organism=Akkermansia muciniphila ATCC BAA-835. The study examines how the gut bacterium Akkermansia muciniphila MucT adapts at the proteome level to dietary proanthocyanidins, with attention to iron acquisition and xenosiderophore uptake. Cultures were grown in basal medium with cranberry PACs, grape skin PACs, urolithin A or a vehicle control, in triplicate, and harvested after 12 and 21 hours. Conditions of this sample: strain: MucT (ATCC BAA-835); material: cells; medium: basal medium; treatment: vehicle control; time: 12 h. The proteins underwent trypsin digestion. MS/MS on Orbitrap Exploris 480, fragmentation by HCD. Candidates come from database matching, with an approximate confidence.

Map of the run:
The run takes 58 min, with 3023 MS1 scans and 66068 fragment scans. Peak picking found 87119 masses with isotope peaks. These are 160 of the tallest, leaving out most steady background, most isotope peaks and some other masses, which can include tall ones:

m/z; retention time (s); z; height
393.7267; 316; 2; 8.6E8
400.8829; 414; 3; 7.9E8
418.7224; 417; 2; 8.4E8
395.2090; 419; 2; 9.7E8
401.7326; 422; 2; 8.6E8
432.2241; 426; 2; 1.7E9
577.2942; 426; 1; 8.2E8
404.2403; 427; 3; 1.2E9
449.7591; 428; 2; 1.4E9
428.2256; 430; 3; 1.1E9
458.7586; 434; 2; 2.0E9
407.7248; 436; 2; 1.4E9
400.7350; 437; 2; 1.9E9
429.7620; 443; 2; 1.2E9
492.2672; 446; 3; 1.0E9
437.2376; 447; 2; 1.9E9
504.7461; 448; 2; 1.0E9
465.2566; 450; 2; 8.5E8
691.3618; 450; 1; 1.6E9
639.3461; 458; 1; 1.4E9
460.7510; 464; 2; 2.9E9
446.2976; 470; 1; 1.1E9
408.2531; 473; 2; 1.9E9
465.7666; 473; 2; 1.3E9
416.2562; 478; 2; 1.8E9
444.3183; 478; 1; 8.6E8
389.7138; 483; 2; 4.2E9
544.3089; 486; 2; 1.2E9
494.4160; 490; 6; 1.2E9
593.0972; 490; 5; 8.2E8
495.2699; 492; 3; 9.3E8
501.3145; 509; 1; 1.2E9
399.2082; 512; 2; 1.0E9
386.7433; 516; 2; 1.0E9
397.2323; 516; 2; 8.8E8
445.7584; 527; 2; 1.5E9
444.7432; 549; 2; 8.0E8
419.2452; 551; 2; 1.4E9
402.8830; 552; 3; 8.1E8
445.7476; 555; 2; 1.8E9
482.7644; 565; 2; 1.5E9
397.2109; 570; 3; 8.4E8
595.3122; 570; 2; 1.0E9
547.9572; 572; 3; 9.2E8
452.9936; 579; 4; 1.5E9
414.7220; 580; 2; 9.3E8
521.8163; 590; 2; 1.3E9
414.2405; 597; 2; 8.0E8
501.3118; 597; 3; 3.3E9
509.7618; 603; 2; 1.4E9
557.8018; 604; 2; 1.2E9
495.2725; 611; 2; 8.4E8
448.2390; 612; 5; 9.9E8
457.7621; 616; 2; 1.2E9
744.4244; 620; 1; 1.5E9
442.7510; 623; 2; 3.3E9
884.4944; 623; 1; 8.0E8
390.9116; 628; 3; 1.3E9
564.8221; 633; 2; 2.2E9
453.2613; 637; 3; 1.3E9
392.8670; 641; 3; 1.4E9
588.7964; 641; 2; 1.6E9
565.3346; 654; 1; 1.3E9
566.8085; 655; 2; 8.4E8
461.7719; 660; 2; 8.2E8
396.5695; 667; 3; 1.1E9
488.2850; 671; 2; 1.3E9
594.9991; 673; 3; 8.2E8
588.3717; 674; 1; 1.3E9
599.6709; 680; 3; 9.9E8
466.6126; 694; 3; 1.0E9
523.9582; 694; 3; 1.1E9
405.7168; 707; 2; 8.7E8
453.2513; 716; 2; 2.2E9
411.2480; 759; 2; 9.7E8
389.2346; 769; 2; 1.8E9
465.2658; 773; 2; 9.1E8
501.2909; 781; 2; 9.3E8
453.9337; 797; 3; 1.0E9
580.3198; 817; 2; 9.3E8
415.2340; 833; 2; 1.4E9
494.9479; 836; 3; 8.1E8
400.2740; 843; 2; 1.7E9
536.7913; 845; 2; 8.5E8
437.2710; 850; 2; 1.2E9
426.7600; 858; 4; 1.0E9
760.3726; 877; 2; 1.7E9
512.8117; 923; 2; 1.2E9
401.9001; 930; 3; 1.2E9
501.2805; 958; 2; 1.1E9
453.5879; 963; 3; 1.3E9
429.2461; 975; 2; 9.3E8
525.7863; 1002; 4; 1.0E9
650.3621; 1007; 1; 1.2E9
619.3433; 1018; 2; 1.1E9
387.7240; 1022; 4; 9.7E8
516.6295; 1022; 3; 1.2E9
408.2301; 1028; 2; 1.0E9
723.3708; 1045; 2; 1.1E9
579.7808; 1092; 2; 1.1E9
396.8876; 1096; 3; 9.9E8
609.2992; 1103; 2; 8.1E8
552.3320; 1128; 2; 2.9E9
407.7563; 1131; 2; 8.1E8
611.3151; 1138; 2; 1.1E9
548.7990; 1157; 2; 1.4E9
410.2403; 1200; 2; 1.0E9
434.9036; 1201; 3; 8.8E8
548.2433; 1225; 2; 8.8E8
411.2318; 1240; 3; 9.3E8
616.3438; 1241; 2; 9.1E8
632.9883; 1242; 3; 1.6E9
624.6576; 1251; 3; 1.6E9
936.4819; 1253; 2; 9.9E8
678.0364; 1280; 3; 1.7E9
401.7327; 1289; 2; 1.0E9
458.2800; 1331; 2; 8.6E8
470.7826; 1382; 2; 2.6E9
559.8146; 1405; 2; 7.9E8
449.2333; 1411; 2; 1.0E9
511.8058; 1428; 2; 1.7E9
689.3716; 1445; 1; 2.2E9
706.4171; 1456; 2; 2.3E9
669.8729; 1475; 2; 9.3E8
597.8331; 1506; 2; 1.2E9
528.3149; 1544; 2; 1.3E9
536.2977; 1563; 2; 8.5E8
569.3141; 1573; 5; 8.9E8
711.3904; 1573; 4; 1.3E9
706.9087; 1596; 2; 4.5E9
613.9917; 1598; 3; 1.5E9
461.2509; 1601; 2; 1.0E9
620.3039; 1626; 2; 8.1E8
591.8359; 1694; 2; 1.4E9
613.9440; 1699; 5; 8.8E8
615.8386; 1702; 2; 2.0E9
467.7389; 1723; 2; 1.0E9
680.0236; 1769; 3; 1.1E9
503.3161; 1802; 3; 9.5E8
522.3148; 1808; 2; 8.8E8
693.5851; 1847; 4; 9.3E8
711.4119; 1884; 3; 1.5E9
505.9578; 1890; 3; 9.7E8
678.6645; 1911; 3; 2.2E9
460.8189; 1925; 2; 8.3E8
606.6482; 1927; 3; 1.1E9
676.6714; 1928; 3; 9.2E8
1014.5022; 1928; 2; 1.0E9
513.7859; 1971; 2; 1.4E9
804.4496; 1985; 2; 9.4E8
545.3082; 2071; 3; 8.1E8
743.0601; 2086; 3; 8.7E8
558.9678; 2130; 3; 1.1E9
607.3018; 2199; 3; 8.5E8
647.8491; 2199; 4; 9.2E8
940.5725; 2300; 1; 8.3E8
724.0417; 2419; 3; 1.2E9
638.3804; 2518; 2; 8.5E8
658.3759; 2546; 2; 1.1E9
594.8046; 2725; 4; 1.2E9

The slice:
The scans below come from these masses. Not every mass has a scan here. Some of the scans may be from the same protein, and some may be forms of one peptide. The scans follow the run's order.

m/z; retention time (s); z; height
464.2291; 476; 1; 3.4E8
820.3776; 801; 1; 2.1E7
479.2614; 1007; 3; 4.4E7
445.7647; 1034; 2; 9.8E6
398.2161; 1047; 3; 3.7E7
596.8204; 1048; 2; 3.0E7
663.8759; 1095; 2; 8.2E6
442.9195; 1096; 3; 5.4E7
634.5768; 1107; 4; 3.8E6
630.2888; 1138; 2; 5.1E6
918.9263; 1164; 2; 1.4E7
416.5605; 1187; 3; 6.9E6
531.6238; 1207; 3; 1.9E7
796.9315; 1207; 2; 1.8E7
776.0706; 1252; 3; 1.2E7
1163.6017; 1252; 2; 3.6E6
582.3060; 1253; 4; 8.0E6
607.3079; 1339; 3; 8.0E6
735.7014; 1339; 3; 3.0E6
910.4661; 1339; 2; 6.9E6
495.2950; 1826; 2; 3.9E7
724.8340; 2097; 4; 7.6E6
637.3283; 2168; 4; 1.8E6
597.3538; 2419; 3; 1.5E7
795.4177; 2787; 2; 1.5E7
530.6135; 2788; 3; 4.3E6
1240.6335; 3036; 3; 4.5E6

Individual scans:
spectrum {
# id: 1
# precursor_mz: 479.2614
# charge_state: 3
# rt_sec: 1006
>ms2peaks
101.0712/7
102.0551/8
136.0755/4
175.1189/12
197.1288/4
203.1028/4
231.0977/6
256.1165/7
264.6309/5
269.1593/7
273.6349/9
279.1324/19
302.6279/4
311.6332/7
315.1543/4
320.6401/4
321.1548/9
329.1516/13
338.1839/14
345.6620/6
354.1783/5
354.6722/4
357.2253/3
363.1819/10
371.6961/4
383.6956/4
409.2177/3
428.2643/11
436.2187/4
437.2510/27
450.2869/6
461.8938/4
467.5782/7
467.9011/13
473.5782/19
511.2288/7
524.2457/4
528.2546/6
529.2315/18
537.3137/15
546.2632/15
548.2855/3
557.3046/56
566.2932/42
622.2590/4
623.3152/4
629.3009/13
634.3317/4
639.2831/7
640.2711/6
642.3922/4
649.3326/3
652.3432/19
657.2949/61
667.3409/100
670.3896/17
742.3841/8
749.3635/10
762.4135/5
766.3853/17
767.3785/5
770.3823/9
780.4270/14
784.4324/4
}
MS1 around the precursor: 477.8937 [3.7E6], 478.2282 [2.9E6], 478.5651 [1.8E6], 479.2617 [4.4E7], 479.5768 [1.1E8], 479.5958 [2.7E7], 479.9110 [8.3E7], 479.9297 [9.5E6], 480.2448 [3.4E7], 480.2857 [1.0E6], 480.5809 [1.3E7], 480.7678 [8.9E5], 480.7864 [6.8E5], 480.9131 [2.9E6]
Peptide call: SRIAELNDSFRK
Reliability: 99%
Lower-ranked matches: nothing close
Source protein: Biosynthetic arginine decarboxylase (speA, B2UM33)
Fragment annotation: y3 at 450.2869 | y4 at 537.3137 | y4++ at 269.1593 | y5 at 652.3432 | y6 at 766.3853 | y6++ at 383.6956 | b3 at 357.2253 | b4 at 428.2643 | b5 at 557.3046 | b6 at 670.3896 | b7 at 784.4324 | y5-H2O at 634.3317 | y6-NH3 at 749.3635 | a6 at 642.3922 | E immonium at 102.0551
Likely interfering peptide: ERENQLTEVYR (3+, m/z 479.57): y1 at 175.1189 | y2 at 338.1839 | y3 at 437.2510 | y4 at 566.2932 | b5 at 657.2949 | y5 at 667.3409 | b6 at 770.3823 | y6 at 780.4270

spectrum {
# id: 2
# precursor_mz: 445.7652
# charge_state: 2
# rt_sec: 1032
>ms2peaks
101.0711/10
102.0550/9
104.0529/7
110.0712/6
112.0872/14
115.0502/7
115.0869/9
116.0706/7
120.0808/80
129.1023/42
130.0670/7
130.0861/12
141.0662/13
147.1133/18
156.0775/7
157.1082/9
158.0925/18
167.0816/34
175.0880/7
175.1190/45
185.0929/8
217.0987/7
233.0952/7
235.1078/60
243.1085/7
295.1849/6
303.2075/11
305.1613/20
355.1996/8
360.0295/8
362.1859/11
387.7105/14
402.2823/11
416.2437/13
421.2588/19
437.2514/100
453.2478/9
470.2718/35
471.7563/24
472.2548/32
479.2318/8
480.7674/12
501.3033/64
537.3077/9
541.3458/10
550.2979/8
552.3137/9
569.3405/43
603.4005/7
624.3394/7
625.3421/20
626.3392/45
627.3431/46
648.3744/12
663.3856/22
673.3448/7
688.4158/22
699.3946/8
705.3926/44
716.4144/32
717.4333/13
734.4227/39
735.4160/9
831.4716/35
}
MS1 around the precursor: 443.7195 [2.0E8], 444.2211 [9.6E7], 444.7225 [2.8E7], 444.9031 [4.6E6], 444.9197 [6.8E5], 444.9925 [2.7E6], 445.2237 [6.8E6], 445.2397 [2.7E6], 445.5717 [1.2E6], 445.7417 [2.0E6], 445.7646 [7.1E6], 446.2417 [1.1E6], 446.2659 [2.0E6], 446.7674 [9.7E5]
Peptide call: RALEVFR
Reliability: 99%
Lower-ranked matches: nothing close
Source protein: Biosynthetic arginine decarboxylase (speA, B2UM33)
Fragment annotation: y1 at 175.1190 | y3 at 421.2588 | y4 at 550.2979 | y5 at 663.3856 | y6 at 734.4227 | b4 at 470.2718 | b5 at 569.3405 | b6 at 716.4144 | y1-H2O at 157.1082 | y1-NH3 at 158.0925 | y2-NH3 at 305.1613 | b4-NH3 at 453.2478 | b5-NH3 at 552.3137 | b6-NH3 at 699.3946 | a5 at 541.3458 | a6 at 688.4158 | parent-NH3++ at 437.2514 | E immonium at 102.0550 | R-NH3 immonium at 112.0872 | F immonium at 120.0808
Likely interfering peptide: GGAGFPTGVK (2+, m/z 445.74): b2 at 115.0502 | y1 at 147.1133 | b4 at 243.1085 | y5 at 501.3033 | y6 at 648.3744 | y7 at 705.3926

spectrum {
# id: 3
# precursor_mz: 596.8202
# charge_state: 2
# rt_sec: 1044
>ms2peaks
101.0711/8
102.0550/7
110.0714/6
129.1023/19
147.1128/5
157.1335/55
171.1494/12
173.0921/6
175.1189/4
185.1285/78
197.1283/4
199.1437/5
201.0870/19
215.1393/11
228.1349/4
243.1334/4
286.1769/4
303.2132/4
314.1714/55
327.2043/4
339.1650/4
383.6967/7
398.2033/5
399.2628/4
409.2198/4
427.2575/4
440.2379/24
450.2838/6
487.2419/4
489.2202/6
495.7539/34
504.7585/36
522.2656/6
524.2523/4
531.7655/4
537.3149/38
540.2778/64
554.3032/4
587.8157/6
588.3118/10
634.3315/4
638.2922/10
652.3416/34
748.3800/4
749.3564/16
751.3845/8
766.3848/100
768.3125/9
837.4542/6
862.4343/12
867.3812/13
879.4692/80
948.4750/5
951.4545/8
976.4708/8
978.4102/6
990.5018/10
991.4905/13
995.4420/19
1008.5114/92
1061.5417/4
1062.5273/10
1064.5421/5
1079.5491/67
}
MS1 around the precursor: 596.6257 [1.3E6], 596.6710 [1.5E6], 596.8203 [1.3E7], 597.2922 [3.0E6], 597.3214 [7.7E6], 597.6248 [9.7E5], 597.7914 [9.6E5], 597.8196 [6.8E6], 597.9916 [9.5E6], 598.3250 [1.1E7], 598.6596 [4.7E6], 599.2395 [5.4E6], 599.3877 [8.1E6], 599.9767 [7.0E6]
Against scan 1, this peptide measures about 243.14 Da lighter. The peaks in common include scan 1's y3, y4, y5, y6 and y6++. Moved by the same mass: scan 1's b4 to 185.1285 (b2 here), b5 to 314.1714 (b3 here), b6 to 427.2575 (b4 here).
Peptide call: IAELNDSFRK
Reliability: 99%
Lower-ranked matches: nothing close
Source protein: Biosynthetic arginine decarboxylase (speA, B2UM33)
Fragment annotation: y1 at 147.1128 | y2 at 303.2132 | y3 at 450.2838 | y4 at 537.3149 | y5 at 652.3416 | y6 at 766.3848 | y6++ at 383.6967 | y7 at 879.4692 | y7++ at 440.2379 | y8 at 1008.5114 | y8++ at 504.7585 | y9 at 1079.5491 | y9++ at 540.2778 | b2 at 185.1285 | b3 at 314.1714 | b4 at 427.2575 | y1-H2O at 129.1023 | y5-H2O at 634.3315 | y6-H2O at 748.3800 | y6-NH3 at 749.3564 | y7-NH3 at 862.4343 | y8-H2O at 990.5018 | y8-NH3 at 991.4905 | y8-H2O++ at 495.7539 | y9-H2O at 1061.5417 | y9-NH3 at 1062.5273 | y9-NH3++ at 531.7655 | a2 at 157.1335 | a3 at 286.1769 | a4 at 399.2628 | parent-H2O++ at 587.8157 | parent-NH3++ at 588.3118 | int. AE-CO at 173.0921 | int. AE at 201.0870 | int. EL-CO at 215.1393 | int. LN at 228.1349 | int. EL at 243.1334 | E immonium at 102.0550

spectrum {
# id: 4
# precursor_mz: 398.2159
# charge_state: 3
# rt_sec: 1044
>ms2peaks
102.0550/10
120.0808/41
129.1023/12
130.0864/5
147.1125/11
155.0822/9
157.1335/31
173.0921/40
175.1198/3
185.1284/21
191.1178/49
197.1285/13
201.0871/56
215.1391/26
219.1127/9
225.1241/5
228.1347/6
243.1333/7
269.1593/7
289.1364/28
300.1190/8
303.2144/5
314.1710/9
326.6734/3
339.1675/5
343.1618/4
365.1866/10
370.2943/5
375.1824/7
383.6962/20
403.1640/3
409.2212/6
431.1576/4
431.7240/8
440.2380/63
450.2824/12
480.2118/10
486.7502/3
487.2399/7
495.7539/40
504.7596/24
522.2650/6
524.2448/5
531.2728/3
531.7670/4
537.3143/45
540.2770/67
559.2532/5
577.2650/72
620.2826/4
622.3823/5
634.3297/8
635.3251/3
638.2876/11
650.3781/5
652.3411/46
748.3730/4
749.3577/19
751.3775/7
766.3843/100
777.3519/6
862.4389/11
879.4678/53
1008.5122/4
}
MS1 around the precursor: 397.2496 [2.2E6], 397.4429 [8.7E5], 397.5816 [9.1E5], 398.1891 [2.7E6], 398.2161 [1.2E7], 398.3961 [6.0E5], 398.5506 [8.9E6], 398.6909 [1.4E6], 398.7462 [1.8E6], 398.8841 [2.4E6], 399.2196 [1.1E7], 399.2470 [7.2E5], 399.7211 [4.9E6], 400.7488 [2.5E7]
The same neutral mass as scan 3, in a different charge state and at about the same time. The peaks in common include that scan's y5, y6, y6++, y7, y7++, y8, y8++ and y9++.
Peptide call: IAELNDSFRK
Reliability: 99%
Lower-ranked matches: nothing close
Source protein: Biosynthetic arginine decarboxylase (speA, B2UM33)
Fragment annotation: y1 at 147.1125 | y2 at 303.2144 | y3 at 450.2824 | y4 at 537.3143 | y4++ at 269.1593 | y5 at 652.3411 | y5++ at 326.6734 | y6 at 766.3843 | y6++ at 383.6962 | y7 at 879.4678 | y7++ at 440.2380 | y8 at 1008.5122 | y8++ at 504.7596 | y9++ at 540.2770 | b2 at 185.1284 | b3 at 314.1710 | y1-H2O at 129.1023 | y1-NH3 at 130.0864 | y5-H2O at 634.3297 | y6-H2O at 748.3730 | y6-NH3 at 749.3577 | y6-NH3++ at 375.1824 | y7-NH3 at 862.4389 | y7-NH3++ at 431.7240 | y8-H2O++ at 495.7539 | y9-H2O++ at 531.2728 | y9-NH3++ at 531.7670 | a2 at 157.1335 | int. AE-CO at 173.0921 | int. AE at 201.0871 | int. EL-CO at 215.1391 | int. EL-H2O at 225.1241 | int. LN at 228.1347 | int. EL at 243.1333 | int. LND at 343.1618 | E immonium at 102.0550 | F immonium at 120.0808

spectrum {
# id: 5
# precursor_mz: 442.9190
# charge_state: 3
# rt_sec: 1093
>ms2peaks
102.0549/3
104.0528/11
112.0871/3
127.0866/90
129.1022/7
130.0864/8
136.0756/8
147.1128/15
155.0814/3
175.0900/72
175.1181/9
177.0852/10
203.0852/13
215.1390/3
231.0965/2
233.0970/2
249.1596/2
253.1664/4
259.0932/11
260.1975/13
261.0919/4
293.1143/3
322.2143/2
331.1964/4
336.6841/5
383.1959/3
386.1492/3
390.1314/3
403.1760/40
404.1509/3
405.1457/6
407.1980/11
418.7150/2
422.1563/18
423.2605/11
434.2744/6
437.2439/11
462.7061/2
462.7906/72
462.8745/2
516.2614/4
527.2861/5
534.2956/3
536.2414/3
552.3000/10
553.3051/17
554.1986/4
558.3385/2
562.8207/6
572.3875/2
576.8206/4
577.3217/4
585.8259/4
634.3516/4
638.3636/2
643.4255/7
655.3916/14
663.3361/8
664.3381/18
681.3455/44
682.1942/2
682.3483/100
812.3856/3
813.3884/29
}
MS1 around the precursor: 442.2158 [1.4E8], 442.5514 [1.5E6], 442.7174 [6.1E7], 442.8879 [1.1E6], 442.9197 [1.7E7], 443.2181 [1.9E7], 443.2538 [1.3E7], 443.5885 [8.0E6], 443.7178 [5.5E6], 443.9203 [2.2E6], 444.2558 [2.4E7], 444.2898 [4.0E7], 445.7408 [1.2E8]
Peptide call: RMDIRPNLGVR
Reliability: 99%
Lower-ranked matches: nothing close
Source protein: Biosynthetic arginine decarboxylase (speA, B2UM33)
Fragment annotation: y1 at 175.1181 | y5 at 558.3385 | y6 at 655.3916 | y8++ at 462.7906 | y10++ at 585.8259 | b3 at 403.1760 | b4 at 516.2614 | b5++ at 336.6841 | b9++ at 527.2861 | b10++ at 576.8206 | y6-NH3 at 638.3636 | b3-NH3 at 386.1492 | parent-NH3+++ at 437.2439 | M immonium at 104.0528 | R-NH3 immonium at 112.0871 | b10++ 13C at 577.3217
Likely interfering peptide: AMEEYIK (2+, m/z 442.22): y1 at 147.1128 | b2 at 203.0852 | y2 at 260.1975 | y3 at 423.2605 | y4 at 552.3000 | y5 at 681.3455 | y6 at 812.3856

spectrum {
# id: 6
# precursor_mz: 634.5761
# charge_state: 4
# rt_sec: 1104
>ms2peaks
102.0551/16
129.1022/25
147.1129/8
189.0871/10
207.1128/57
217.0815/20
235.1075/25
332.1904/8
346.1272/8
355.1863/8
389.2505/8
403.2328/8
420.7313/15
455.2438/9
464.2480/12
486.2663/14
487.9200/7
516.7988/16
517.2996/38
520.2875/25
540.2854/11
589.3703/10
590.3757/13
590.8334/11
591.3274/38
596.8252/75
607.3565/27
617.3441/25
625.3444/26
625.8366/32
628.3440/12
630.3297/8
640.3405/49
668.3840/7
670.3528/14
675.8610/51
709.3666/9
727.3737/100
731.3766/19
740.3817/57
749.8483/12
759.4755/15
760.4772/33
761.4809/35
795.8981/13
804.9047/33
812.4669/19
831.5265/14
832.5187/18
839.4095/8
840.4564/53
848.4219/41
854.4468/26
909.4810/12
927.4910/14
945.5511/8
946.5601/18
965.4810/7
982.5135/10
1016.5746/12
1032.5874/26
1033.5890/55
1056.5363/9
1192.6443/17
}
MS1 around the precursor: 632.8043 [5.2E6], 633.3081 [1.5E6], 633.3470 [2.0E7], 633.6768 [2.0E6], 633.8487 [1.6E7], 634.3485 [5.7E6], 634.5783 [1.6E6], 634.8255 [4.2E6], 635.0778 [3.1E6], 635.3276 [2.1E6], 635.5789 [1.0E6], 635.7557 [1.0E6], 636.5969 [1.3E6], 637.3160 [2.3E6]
Peptide call: ERISPSGLSEEASPLQGEKHAGAGK
Reliability: 99%
Lower-ranked matches: nothing close
Source protein: DNA 3'-5' helicase (Amuc_1561, B2ULJ5)
Fragment annotation: y1 at 147.1129 | y4 at 332.1904 | y5 at 403.2328 | y6 at 540.2854 | y7 at 668.3840 | y9 at 854.4468 | y10 at 982.5135 | y12 at 1192.6443 | y12++ at 596.8252 | y13++ at 640.3405 | y14++ at 675.8610 | y15++ at 740.3817 | y16++ at 804.9047 | y17++ at 848.4219 | b4 at 486.2663 | b6 at 670.3528 | b7 at 727.3737 | b8 at 840.4564 | b8++ at 420.7313 | b9 at 927.4910 | b9++ at 464.2480 | b10 at 1056.5363 | y1-H2O at 129.1022 | y10-NH3 at 965.4810 | y15-H2O++ at 731.3766 | y16-H2O++ at 795.8981 | y17-H2O++ at 839.4095 | b7-H2O at 709.3666 | b7-H2O++ at 355.1863 | b9-H2O at 909.4810 | b9-H2O++ at 455.2438 | a1 at 102.0551 | a8 at 812.4669 | int. SE-CO at 189.0871 | int. SE at 217.0815 | int. SEE at 346.1272

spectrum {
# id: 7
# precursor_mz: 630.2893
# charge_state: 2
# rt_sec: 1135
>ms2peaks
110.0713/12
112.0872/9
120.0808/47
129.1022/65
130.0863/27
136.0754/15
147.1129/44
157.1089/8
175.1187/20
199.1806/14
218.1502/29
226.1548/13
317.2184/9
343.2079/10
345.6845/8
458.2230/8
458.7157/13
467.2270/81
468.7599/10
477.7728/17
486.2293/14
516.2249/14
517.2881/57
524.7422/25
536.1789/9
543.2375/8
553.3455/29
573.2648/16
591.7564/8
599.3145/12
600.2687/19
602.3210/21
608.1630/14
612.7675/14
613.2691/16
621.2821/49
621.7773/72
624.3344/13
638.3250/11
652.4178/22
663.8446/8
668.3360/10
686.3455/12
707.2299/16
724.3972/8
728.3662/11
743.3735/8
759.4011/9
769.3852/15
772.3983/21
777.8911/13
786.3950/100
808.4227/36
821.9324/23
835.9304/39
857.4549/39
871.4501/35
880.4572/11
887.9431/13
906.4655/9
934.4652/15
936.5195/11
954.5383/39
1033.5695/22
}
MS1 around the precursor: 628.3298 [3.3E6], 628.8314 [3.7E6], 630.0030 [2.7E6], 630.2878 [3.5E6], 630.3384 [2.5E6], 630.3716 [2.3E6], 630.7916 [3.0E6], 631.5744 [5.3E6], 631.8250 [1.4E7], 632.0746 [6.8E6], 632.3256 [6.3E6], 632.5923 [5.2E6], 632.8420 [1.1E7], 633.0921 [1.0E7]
Peptide call: not identified
Several fragments fit a peptide of similar m/z: REEALSTFPGRTPEVAK (3+, m/z 630.00): y1 at 147.1129 | y2 at 218.1502 | y3 at 317.2184 | b4 at 486.2293 | b5 at 599.3145 | b6 at 686.3455 | b8 at 934.4652 | y9 at 954.5383

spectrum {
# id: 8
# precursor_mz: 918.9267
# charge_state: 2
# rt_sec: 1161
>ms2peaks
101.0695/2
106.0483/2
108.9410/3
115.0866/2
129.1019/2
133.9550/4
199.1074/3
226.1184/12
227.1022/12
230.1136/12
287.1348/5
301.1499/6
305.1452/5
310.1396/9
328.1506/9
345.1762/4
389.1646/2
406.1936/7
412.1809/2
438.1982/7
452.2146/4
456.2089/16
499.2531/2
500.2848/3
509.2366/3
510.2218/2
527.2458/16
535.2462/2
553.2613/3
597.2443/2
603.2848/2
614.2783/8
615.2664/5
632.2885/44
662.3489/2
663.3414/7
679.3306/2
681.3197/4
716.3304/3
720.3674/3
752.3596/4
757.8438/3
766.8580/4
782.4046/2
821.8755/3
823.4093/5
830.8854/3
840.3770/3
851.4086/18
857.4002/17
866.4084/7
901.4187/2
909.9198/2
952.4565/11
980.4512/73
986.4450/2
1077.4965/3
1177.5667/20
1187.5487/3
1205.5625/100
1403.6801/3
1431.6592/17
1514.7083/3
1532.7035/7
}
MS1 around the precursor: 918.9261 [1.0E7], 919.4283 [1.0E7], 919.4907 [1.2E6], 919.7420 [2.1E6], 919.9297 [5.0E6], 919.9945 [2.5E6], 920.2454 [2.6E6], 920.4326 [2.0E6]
Peptide call: IRETYGMEPQPETQAS
Reliability: 99%
Lower-ranked matches: nothing close
Source protein: ABC transporter related (Amuc_0055, B2ULB2)
Fragment annotation: y1 at 106.0483 | y3 at 305.1452 | y4 at 406.1936 | y6 at 632.2885 | y8 at 857.4002 | y9 at 986.4450 | b4 at 500.2848 | b5 at 663.3414 | b6 at 720.3674 | b7 at 851.4086 | b8 at 980.4512 | b9 at 1077.4965 | b10 at 1205.5625 | b10++ at 603.2848 | b12 at 1431.6592 | b12++ at 716.3304 | b13 at 1532.7035 | b13++ at 766.8580 | b14++ at 830.8854 | b15++ at 866.4084 | y3-H2O at 287.1348 | y4-NH3 at 389.1646 | y6-H2O at 614.2783 | y6-NH3 at 615.2664 | y8-NH3 at 840.3770 | b10-H2O at 1187.5487 | b13-H2O at 1514.7083 | b13-H2O++ at 757.8438 | b14-H2O++ at 821.8755 | a7 at 823.4093 | a8 at 952.4565 | a10 at 1177.5667 | parent-H2O++ at 909.9198 | int. EP-CO at 199.1074 | int. PQ at 226.1184 | int. EP at 227.1022 | int. TQ at 230.1136 | int. TQA at 301.1499 | int. PET-H2O at 310.1396 | int. PET at 328.1506 | int. EPQP at 452.2146 | int. QPET at 456.2089 | int. PETQA at 527.2458 | int. PQPET at 553.2613 | int. PQPETQ at 681.3197 | Q immonium at 101.0695

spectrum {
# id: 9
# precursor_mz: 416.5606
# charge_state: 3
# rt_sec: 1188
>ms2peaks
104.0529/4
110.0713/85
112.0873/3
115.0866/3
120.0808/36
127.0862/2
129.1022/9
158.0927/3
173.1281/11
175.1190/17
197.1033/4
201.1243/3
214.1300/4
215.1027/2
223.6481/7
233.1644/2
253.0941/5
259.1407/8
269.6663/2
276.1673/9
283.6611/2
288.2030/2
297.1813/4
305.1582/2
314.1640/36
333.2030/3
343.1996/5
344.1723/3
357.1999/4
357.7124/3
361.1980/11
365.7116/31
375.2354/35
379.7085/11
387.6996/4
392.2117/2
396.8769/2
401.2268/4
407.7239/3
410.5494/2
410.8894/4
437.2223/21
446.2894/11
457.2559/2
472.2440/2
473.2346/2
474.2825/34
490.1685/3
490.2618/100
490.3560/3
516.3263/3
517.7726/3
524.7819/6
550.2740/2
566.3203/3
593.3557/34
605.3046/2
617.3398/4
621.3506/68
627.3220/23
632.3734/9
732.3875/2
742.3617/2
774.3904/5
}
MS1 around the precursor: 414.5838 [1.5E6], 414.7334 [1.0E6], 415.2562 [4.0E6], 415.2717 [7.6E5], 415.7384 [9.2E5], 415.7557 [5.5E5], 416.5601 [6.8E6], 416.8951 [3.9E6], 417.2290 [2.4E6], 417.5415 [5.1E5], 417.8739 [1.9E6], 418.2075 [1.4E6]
Peptide call: GRFLFHDVTR
Reliability: 99%
Lower-ranked matches: nothing close
Source protein: DNA 3'-5' helicase (Amuc_1561, B2ULJ5)
Fragment annotation: y1 at 175.1190 | y2 at 276.1673 | y3 at 375.2354 | y4 at 490.2618 | y5 at 627.3220 | y5++ at 314.1640 | y6 at 774.3904 | y6++ at 387.6996 | y8++ at 517.7726 | b2 at 214.1300 | b3 at 361.1980 | b4 at 474.2825 | b5 at 621.3506 | b6++ at 379.7085 | b7++ at 437.2223 | y1-NH3 at 158.0927 | y2-NH3 at 259.1407 | y4-NH3 at 473.2346 | y5-H2O++ at 305.1582 | b2-NH3 at 197.1033 | b3-NH3 at 344.1723 | b4-NH3 at 457.2559 | a3 at 333.2030 | a4 at 446.2894 | a5 at 593.3557 | int. VT-CO at 173.1281 | int. VT at 201.1243 | int. DV at 215.1027 | int. HD at 253.0941 | H immonium at 110.0713 | R-NH3 immonium at 112.0873 | F immonium at 120.0808

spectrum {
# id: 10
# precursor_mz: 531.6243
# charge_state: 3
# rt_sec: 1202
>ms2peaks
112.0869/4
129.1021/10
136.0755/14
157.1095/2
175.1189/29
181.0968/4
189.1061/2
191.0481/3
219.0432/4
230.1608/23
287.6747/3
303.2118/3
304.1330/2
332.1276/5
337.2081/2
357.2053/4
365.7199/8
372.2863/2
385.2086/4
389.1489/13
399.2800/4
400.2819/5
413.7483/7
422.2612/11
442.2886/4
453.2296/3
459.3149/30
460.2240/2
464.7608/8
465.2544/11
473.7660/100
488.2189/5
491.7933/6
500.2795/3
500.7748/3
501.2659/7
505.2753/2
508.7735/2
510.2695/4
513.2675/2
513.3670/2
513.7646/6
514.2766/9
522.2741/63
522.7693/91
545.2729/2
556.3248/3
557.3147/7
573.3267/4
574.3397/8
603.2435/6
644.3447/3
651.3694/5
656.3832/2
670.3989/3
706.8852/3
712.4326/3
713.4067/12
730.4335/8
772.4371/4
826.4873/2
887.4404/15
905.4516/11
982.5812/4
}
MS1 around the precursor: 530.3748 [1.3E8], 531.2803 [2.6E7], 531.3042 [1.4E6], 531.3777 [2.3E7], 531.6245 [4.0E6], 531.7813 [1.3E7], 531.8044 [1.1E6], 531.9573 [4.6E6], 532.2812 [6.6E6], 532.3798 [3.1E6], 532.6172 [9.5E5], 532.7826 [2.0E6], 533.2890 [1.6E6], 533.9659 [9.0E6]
Peptide call: YQGVYPIKVNQQR
Reliability: 90%
Lower-ranked matches: nothing close
Source protein: Biosynthetic arginine decarboxylase (speA, B2UM33)
Fragment annotation: y1 at 175.1189 | y4 at 545.2729 | y5 at 644.3447 | y6 at 772.4371 | y8 at 982.5812 | y8++ at 491.7933 | y9++ at 573.3267 | y11++ at 651.3694 | y1-H2O at 157.1095 | y12-NH3++ at 706.8852 | b3-NH3 at 332.1276 | R-NH3 immonium at 112.0869 | Y immonium at 136.0755

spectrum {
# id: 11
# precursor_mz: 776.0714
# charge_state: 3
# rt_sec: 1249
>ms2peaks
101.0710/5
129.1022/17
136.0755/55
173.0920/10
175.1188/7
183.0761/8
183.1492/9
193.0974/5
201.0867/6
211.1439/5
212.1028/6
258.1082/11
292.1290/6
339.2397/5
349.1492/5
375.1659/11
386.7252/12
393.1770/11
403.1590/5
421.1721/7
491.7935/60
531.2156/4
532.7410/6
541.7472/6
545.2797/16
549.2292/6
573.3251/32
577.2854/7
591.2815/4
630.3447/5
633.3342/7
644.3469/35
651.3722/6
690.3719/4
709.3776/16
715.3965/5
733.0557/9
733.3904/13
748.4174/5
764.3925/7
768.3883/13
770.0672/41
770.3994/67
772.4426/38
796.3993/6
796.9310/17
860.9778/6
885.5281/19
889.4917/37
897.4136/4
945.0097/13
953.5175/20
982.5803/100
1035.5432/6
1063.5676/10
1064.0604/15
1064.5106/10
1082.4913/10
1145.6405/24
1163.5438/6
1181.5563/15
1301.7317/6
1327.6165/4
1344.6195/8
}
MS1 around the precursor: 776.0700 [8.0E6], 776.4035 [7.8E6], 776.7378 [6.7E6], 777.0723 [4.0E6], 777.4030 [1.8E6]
Relative to scan 10, the neutral mass is about 733.34 Da heavier. Shared peaks include that scan's y1, y4, y5, y6, y8, y8++, y9++ and y11++.
Peptide call: EAGYQGKYQGVYPIKVNQQR
Reliability: 99%
Lower-ranked matches: nothing close
Source protein: Biosynthetic arginine decarboxylase (speA, B2UM33)
Fragment annotation: y1 at 175.1188 | y4 at 545.2797 | y5 at 644.3469 | y6 at 772.4426 | y6++ at 386.7252 | y7 at 885.5281 | y8 at 982.5803 | y8++ at 491.7935 | y9 at 1145.6405 | y9++ at 573.3251 | y11 at 1301.7317 | y11++ at 651.3722 | y12++ at 715.3965 | y13++ at 796.9310 | y14++ at 860.9778 | y15++ at 889.4917 | y16++ at 953.5175 | y17+++ at 690.3719 | y18++ at 1063.5676 | y18+++ at 709.3776 | y19+++ at 733.0557 | b2 at 201.0867 | b3 at 258.1082 | b4 at 421.1721 | b5 at 549.2292 | b8 at 897.4136 | b10 at 1082.4913 | b10++ at 541.7472 | b11 at 1181.5563 | b11++ at 591.2815 | b12 at 1344.6195 | y16-NH3++ at 945.0097 | b2-H2O at 183.0761 | b4-H2O at 403.1590 | b5-H2O at 531.2156 | b10-H2O++ at 532.7410 | b11-H2O at 1163.5438 | a2 at 173.0920 | a4 at 393.1770 | parent-H2O+++ at 770.0672 | parent-NH3+++ at 770.3994 | int. PI-CO at 183.1492 | int. PI at 211.1439 | int. YQ at 292.1290 | int. PIK at 339.2397 | int. GYQ at 349.1492 | Q immonium at 101.0710 | Y immonium at 136.0755 | y19+++ 13C at 733.3904 | y18++ 13C at 1064.0604

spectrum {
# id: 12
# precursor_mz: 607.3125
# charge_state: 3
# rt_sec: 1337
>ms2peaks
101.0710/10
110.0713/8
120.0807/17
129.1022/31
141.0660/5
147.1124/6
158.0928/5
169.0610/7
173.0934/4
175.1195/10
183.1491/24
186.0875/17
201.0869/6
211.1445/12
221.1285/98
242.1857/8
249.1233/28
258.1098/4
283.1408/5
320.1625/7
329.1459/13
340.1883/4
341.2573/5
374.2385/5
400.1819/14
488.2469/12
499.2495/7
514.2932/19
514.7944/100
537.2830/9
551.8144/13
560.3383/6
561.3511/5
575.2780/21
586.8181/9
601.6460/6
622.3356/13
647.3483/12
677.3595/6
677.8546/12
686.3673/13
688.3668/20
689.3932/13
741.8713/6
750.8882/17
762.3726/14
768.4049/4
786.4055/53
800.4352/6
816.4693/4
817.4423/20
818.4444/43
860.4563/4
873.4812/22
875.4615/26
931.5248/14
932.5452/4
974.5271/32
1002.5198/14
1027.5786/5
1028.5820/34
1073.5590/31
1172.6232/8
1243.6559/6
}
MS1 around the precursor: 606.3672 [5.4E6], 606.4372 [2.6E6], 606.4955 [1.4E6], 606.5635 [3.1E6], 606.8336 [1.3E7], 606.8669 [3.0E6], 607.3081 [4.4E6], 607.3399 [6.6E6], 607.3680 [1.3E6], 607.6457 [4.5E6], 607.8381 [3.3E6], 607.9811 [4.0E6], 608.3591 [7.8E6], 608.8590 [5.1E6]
Peptide call: TFAEQAVAEGKISPSER
Reliability: 99%
Lower-ranked matches: nothing close
Source protein: Biosynthetic arginine decarboxylase (speA, B2UM33)
Fragment annotation: y1 at 175.1195 | y4 at 488.2469 | y5 at 575.2780 | y6 at 688.3668 | y8 at 873.4812 | y9 at 1002.5198 | y10 at 1073.5590 | y10++ at 537.2830 | y11 at 1172.6232 | y11++ at 586.8181 | y12 at 1243.6559 | y12++ at 622.3356 | y13++ at 686.3673 | y14++ at 750.8882 | y15++ at 786.4055 | b2 at 249.1233 | b3 at 320.1625 | y1-NH3 at 158.0928 | y13-H2O++ at 677.3595 | y13-NH3++ at 677.8546 | a2 at 221.1285 | int. AE-CO at 173.0934 | int. AE at 201.0869 | int. KI at 242.1857 | int. EQ at 258.1098 | int. AEQ at 329.1459 | int. AEQA at 400.1819 | Q immonium at 101.0710 | F immonium at 120.0807
Likely interfering peptide: ANPIEQSVNLK (2+, m/z 606.83): y1 at 147.1124 | b2 at 186.0875 | b3 at 283.1408 | y3 at 374.2385 | y5 at 560.3383 | y7 at 817.4423 | y9 at 1027.5786

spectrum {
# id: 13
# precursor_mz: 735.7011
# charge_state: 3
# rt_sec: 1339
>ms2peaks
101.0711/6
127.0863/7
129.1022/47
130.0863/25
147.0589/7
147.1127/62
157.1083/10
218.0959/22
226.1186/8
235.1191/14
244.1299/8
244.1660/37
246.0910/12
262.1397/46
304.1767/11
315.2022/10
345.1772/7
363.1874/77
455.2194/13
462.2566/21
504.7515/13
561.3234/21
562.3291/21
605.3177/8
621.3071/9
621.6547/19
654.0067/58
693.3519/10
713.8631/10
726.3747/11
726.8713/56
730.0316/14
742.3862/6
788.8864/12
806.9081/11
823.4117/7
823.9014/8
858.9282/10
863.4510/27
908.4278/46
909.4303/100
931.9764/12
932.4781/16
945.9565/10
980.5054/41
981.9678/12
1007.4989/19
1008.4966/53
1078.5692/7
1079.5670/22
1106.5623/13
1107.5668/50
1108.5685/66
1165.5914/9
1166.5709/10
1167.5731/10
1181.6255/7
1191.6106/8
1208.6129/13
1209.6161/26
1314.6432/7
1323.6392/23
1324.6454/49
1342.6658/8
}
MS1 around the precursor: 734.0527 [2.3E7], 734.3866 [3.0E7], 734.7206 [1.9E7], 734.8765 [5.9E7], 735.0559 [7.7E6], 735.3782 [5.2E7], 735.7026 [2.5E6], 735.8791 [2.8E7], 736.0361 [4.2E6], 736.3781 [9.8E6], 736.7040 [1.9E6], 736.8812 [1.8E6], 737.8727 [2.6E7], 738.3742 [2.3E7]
Peptide call: C(+71.04)APHLEDRPGTSQIWQAPK
Reliability: 75%
Lower-ranked matches: nothing close
Source protein: DNA 3'-5' helicase (Amuc_1561, B2ULJ5), if the peptide is right
Fragment annotation: y1 at 147.1127 | y2 at 244.1660 | y3 at 315.2022 | y13++ at 742.3862 | y14++ at 806.9081 | y15++ at 863.4510 | y16++ at 931.9764 | y16+++ at 621.6547 | y17++ at 980.5054 | y17+++ at 654.0067 | b2 at 246.0910 | b14++ at 788.8864 | b16++ at 945.9565 | y1-H2O at 129.1022 | y1-NH3 at 130.0863 | a1 at 147.0589 | a2 at 218.0959 | parent-NH3+++ at 730.0316 | Q immonium at 101.0711 | y16++ 13C at 932.4781

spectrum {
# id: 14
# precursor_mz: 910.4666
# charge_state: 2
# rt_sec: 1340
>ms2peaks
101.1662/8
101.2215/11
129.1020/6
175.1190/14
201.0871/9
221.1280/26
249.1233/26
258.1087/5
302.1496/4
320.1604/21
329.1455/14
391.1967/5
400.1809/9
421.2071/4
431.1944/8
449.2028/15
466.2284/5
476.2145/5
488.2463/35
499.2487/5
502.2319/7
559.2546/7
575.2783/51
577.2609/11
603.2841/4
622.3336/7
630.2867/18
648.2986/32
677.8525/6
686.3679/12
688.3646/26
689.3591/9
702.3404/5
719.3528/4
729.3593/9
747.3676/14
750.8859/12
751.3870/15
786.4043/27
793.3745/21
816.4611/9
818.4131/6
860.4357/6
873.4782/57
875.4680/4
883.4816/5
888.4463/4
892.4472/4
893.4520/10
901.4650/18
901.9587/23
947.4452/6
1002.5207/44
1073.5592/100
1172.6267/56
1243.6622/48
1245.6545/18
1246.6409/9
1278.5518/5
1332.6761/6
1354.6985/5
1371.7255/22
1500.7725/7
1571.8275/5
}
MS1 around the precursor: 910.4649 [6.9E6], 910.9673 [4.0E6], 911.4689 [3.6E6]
Same neutral mass as scan 12, at another charge and at about the same time. Recurring here: scan 12's y9, y10, y11, y12, y12++, y13++, y14++ and y15++.
Peptide call: TFAEQAVAEGKISPSER
Reliability: 99%
Lower-ranked matches: nothing close
Source protein: Biosynthetic arginine decarboxylase (speA, B2UM33)
Fragment annotation: y1 at 175.1190 | y3 at 391.1967 | y4 at 488.2463 | y5 at 575.2783 | y6 at 688.3646 | y7 at 816.4611 | y8 at 873.4782 | y9 at 1002.5207 | y10 at 1073.5592 | y11 at 1172.6267 | y12 at 1243.6622 | y12++ at 622.3336 | y13 at 1371.7255 | y13++ at 686.3679 | y14 at 1500.7725 | y14++ at 750.8859 | y15++ at 786.4043 | b2 at 249.1233 | b3 at 320.1604 | b4 at 449.2028 | b5 at 577.2609 | b6 at 648.2986 | b7 at 747.3676 | b9 at 947.4452 | b12 at 1245.6545 | b13 at 1332.6761 | y13-NH3 at 1354.6985 | y13-NH3++ at 677.8525 | b3-H2O at 302.1496 | b4-H2O at 431.1944 | b5-H2O at 559.2546 | b6-H2O at 630.2867 | b7-H2O at 729.3593 | a2 at 221.1280 | a4 at 421.2071 | parent-H2O++ at 901.4650 | int. AE at 201.0871 | int. EQ at 258.1087 | int. AEQ at 329.1455 | int. AEQA at 400.1809 | int. FAEQ at 476.2145 | y14++ 13C at 751.3870 | parent-H2O++ 13C at 901.9587

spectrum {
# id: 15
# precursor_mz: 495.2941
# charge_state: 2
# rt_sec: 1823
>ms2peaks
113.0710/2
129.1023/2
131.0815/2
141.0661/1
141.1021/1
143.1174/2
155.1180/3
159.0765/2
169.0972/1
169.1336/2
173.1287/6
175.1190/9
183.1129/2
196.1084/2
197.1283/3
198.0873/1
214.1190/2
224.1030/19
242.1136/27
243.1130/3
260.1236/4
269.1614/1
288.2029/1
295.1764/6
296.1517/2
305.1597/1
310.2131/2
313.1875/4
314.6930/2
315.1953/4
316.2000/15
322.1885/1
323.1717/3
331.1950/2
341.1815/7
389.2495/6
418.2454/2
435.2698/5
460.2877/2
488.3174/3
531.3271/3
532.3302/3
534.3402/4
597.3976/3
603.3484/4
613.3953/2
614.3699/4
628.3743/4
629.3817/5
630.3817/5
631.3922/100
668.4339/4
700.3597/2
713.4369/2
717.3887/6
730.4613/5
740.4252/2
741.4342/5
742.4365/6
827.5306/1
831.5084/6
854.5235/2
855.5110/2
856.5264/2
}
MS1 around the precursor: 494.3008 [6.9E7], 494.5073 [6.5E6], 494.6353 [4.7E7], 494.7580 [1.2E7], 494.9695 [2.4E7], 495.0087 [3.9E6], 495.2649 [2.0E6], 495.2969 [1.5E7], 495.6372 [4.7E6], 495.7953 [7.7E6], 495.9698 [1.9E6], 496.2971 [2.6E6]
Peptide call: GTTVPVLFR
Reliability: 99%
Lower-ranked matches: nothing close
Source protein: Biosynthetic arginine decarboxylase (speA, B2UM33)
Fragment annotation: y1 at 175.1190 | y2 at 322.1885 | y3 at 435.2698 | y4 at 534.3402 | y5 at 631.3922 | y5++ at 316.2000 | y6 at 730.4613 | y7 at 831.5084 | b2 at 159.0765 | b3 at 260.1236 | y2-NH3 at 305.1597 | y3-NH3 at 418.2454 | y5-NH3 at 614.3699 | y6-NH3 at 713.4369 | b2-H2O at 141.0661 | b3-H2O at 242.1136 | b4-H2O at 341.1815 | a2 at 131.0815 | int. VP-CO at 169.1336 | int. VP at 197.1283 | int. PVL at 310.2131
Likely interfering peptide: VLRIEELPAAITR (3+, m/z 494.30): y3 at 389.2495 | y4 at 460.2877 | y5 at 531.3271 | y6 at 628.3743 | b6 at 740.4252

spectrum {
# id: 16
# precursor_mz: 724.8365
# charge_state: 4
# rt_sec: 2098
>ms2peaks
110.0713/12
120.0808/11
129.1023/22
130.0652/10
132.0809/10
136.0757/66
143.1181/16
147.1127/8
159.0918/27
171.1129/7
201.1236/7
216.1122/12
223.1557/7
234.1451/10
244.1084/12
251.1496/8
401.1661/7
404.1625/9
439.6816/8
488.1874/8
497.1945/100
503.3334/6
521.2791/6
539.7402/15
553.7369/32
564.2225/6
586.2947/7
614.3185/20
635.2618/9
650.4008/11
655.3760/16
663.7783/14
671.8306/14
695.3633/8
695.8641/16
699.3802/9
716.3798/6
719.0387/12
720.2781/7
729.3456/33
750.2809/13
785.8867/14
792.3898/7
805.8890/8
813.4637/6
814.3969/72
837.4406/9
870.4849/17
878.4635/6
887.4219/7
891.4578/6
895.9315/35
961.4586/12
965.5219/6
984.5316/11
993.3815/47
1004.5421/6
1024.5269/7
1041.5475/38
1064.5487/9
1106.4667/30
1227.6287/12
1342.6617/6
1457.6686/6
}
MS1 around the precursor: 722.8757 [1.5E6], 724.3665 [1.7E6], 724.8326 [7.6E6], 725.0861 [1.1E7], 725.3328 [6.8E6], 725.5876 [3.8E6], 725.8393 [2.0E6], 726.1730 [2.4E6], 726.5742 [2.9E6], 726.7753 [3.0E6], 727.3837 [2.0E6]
Peptide call: GWSHHDSADLYGIDDWGNGYFRISK
Reliability: 99%
Lower-ranked matches: nothing close
Source protein: Biosynthetic arginine decarboxylase (speA, B2UM33)
Fragment annotation: y1 at 147.1127 | y2 at 234.1451 | y4 at 503.3334 | y5 at 650.4008 | y6 at 813.4637 | y7 at 870.4849 | y8 at 984.5316 | y9 at 1041.5475 | y9++ at 521.2791 | y10 at 1227.6287 | y10++ at 614.3185 | y11 at 1342.6617 | y11++ at 671.8306 | y12++ at 729.3456 | y13++ at 785.8867 | y14++ at 814.3969 | y15++ at 895.9315 | b2 at 244.1084 | b7++ at 404.1625 | b8++ at 439.6816 | b9 at 993.3815 | b9++ at 497.1945 | b10 at 1106.4667 | b10++ at 553.7369 | b12++ at 663.7783 | y1-H2O at 129.1023 | y9-NH3 at 1024.5269 | y14-NH3++ at 805.8890 | y15-NH3++ at 887.4219 | b9-H2O++ at 488.1874 | a2 at 216.1122 | int. GI-CO at 143.1181 | int. GI at 171.1129 | int. IS at 201.1236 | int. GIDD at 401.1661 | H immonium at 110.0713 | F immonium at 120.0808 | Y immonium at 136.0757 | W immonium at 159.0918

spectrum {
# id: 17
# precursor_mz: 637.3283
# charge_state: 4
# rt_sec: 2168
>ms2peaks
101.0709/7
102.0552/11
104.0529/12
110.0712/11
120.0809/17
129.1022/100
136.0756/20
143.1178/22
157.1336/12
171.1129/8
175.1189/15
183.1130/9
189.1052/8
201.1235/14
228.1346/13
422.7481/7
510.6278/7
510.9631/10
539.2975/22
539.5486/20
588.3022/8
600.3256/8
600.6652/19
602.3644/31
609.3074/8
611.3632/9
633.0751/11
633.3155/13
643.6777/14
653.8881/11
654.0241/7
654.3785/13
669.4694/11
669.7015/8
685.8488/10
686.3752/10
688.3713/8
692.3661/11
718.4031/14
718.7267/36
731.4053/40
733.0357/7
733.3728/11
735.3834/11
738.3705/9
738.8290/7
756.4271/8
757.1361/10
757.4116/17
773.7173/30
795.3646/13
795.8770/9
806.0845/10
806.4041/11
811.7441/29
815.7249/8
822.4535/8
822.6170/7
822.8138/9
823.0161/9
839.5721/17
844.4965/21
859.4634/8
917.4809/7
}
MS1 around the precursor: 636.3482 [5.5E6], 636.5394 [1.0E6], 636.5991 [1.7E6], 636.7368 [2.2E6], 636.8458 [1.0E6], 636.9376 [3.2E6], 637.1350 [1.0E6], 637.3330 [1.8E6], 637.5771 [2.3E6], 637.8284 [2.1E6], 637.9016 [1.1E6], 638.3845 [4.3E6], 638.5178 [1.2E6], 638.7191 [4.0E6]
Peptide call: LNDEDGGKKDVSLCDLLEGLKER
Reliability: 99%
Lower-ranked matches: nothing close
Source protein: Biosynthetic arginine decarboxylase (speA, B2UM33)
Fragment annotation: y1 at 175.1189 | y5 at 602.3644 | y6 at 731.4053 | y7 at 844.4965 | y7++ at 422.7481 | y10++ at 588.3022 | y12++ at 688.3713 | y15++ at 859.4634 | y18+++ at 654.0241 | y19+++ at 692.3661 | y20+++ at 735.3834 | y21+++ at 773.7173 | y22+++ at 811.7441 | b2 at 228.1346 | b15++ at 795.3646 | parent-NH3++++ at 633.0751 | E immonium at 102.0552

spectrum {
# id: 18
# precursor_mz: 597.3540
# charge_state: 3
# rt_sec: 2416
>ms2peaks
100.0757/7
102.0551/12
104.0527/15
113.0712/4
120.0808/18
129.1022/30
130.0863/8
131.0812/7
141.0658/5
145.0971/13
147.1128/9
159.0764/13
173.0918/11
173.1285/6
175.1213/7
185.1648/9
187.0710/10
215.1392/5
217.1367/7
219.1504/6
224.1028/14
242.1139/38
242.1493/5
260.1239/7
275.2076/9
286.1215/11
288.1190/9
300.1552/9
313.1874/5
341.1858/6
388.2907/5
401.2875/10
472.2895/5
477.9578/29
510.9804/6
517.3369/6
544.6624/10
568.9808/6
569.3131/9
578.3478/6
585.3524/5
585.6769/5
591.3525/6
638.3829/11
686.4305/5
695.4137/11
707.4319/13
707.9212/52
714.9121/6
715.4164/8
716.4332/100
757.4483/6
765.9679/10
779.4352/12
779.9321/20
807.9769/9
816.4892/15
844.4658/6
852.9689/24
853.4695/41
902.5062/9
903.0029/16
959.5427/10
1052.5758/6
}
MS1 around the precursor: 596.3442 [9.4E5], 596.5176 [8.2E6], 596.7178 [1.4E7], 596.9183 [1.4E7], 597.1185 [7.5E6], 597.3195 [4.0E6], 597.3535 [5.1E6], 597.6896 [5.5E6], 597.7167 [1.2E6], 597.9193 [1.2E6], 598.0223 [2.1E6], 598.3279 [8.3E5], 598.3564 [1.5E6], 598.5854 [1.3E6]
Against scan 15, the neutral mass is about 800.47 Da heavier. The peaks in common include scan 15's b2, b3 and y1. Moved by the same mass, divided by the ion's charge: scan 15's y5++ to 716.4332 (y11++ here).
Peptide call: GTTVPVLFRFRDLLR
Reliability: 90%
Lower-ranked matches: nothing close
Source protein: Biosynthetic arginine decarboxylase (speA, B2UM33)
Fragment annotation: y1 at 175.1213 | y3 at 401.2875 | y11++ at 716.4332 | y12++ at 765.9679 | y12+++ at 510.9804 | y13++ at 816.4892 | y13+++ at 544.6624 | y14+++ at 578.3478 | b2 at 159.0764 | b3 at 260.1239 | y11-H2O++ at 707.4319 | y11-NH3++ at 707.9212 | y12-NH3++ at 757.4483 | y13-NH3++ at 807.9769 | b2-H2O at 141.0658 | b3-H2O at 242.1139 | b4-H2O at 341.1858 | a2 at 131.0812 | parent-H2O+++ at 591.3525 | F immonium at 120.0808

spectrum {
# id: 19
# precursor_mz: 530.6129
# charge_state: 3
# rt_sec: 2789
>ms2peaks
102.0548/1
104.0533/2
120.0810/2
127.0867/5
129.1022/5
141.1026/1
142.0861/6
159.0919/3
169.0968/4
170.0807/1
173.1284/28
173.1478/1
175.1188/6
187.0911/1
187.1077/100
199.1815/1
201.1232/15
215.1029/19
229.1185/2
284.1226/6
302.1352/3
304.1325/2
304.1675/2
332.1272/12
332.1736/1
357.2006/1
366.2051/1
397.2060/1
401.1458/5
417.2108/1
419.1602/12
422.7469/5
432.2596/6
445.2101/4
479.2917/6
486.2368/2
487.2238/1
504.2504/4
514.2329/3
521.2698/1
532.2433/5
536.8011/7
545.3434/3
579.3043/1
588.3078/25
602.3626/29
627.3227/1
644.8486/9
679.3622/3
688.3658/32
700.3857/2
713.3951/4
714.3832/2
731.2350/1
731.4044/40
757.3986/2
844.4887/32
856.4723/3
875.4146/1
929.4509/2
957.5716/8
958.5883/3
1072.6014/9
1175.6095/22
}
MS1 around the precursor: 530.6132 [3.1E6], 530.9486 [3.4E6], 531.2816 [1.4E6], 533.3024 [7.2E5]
Compared with scan 17, the neutral mass is about 956.47 Da lighter. Recurring here: scan 17's y1, y5, y6, y7, y7++, y10++ and y12++.
Peptide call: DVSLCDLLEGLKER
Reliability: 99%
Lower-ranked matches: nothing close
Source protein: Biosynthetic arginine decarboxylase (speA, B2UM33)
Fragment annotation: y1 at 175.1188 | y3 at 432.2596 | y4 at 545.3434 | y5 at 602.3626 | y6 at 731.4044 | y6++ at 366.2051 | y7 at 844.4887 | y7++ at 422.7469 | y8 at 957.5716 | y8++ at 479.2917 | y9 at 1072.6014 | y9++ at 536.8011 | y10 at 1175.6095 | y10++ at 588.3078 | y11++ at 644.8486 | y12++ at 688.3658 | b2 at 215.1029 | b3 at 302.1352 | y6-H2O at 713.3951 | y6-NH3 at 714.3832 | y6-H2O++ at 357.2006 | y10-H2O++ at 579.3043 | y12-H2O++ at 679.3622 | b3-H2O at 284.1226 | b4-H2O at 397.2060 | a2 at 187.1077 | int. SL-CO at 173.1284 | int. SL at 201.1232 | int. DL at 229.1185 | int. SLC at 304.1325 | int. LCD at 332.1272 | int. SLCD at 419.1602 | int. LCDL at 445.2101 | E immonium at 102.0548

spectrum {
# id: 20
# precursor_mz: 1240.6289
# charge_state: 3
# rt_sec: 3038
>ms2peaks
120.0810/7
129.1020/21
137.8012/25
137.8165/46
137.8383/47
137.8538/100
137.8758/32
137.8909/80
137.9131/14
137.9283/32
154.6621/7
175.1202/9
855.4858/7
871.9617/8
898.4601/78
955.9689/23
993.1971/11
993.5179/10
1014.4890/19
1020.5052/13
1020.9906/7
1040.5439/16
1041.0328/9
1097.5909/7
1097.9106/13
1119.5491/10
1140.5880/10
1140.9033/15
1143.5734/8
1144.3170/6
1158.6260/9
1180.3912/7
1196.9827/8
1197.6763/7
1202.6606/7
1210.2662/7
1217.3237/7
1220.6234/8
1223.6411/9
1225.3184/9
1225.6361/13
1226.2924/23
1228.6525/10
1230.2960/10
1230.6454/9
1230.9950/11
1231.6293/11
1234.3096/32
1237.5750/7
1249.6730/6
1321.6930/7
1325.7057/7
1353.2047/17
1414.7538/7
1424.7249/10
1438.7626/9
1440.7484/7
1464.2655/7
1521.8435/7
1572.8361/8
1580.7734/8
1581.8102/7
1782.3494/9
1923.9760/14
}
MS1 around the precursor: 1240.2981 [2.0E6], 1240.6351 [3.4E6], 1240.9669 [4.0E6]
Peptide call: unassigned

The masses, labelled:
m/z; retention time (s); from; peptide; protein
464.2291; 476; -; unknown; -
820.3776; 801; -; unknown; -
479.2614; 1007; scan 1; SRIAELNDSFRK; speA
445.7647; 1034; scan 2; RALEVFR; speA
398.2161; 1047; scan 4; IAELNDSFRK; speA
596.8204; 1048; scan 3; IAELNDSFRK; speA
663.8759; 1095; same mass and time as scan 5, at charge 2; RMDIRPNLGVR; speA
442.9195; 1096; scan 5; RMDIRPNLGVR; speA
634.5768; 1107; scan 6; ERISPSGLSEEASPLQGEKHAGAGK; DNA 3'-5' helicase (B2ULJ5)
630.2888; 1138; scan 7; unknown; -
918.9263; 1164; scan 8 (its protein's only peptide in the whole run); IRETYGMEPQPETQAS; ABC transporter related (B2ULB2) (rests on one peptide)
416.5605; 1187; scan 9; GRFLFHDVTR; DNA 3'-5' helicase (B2ULJ5)
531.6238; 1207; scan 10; YQGVYPIKVNQQR; speA
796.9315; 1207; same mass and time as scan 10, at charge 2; YQGVYPIKVNQQR; speA
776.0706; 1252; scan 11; EAGYQGKYQGVYPIKVNQQR; speA
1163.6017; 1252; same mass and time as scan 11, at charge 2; EAGYQGKYQGVYPIKVNQQR; speA
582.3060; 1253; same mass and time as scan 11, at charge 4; EAGYQGKYQGVYPIKVNQQR; speA
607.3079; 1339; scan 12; TFAEQAVAEGKISPSER; speA
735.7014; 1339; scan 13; C(+71.04)APHLEDRPGTSQIWQAPK (uncertain); DNA 3'-5' helicase (B2ULJ5), if the peptide is right
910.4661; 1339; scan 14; TFAEQAVAEGKISPSER; speA
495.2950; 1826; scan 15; GTTVPVLFR; speA
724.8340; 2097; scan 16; GWSHHDSADLYGIDDWGNGYFRISK; speA
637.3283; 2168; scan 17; LNDEDGGKKDVSLCDLLEGLKER; speA
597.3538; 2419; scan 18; GTTVPVLFRFRDLLR; speA
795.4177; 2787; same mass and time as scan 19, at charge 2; DVSLCDLLEGLKER; speA
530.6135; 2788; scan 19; DVSLCDLLEGLKER; speA
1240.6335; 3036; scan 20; unknown; -

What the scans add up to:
- Scans 1, 2, 3, 4, 5, 10, 11, 12, 14, 15, 16, 17, 18 and 19: 12 peptides of Biosynthetic arginine decarboxylase (speA, B2UM33). These scans cover residues 14-38, 46-95, 99-118, 200-210, 610-626 and 628-634 of its 645 residues.
- Scans 6 and 9: 2 peptides of DNA 3'-5' helicase (Amuc_1561, B2ULJ5). These scans cover residues 359-368 and 884-908 of its 1054 residues. Scan 13 may belong here too.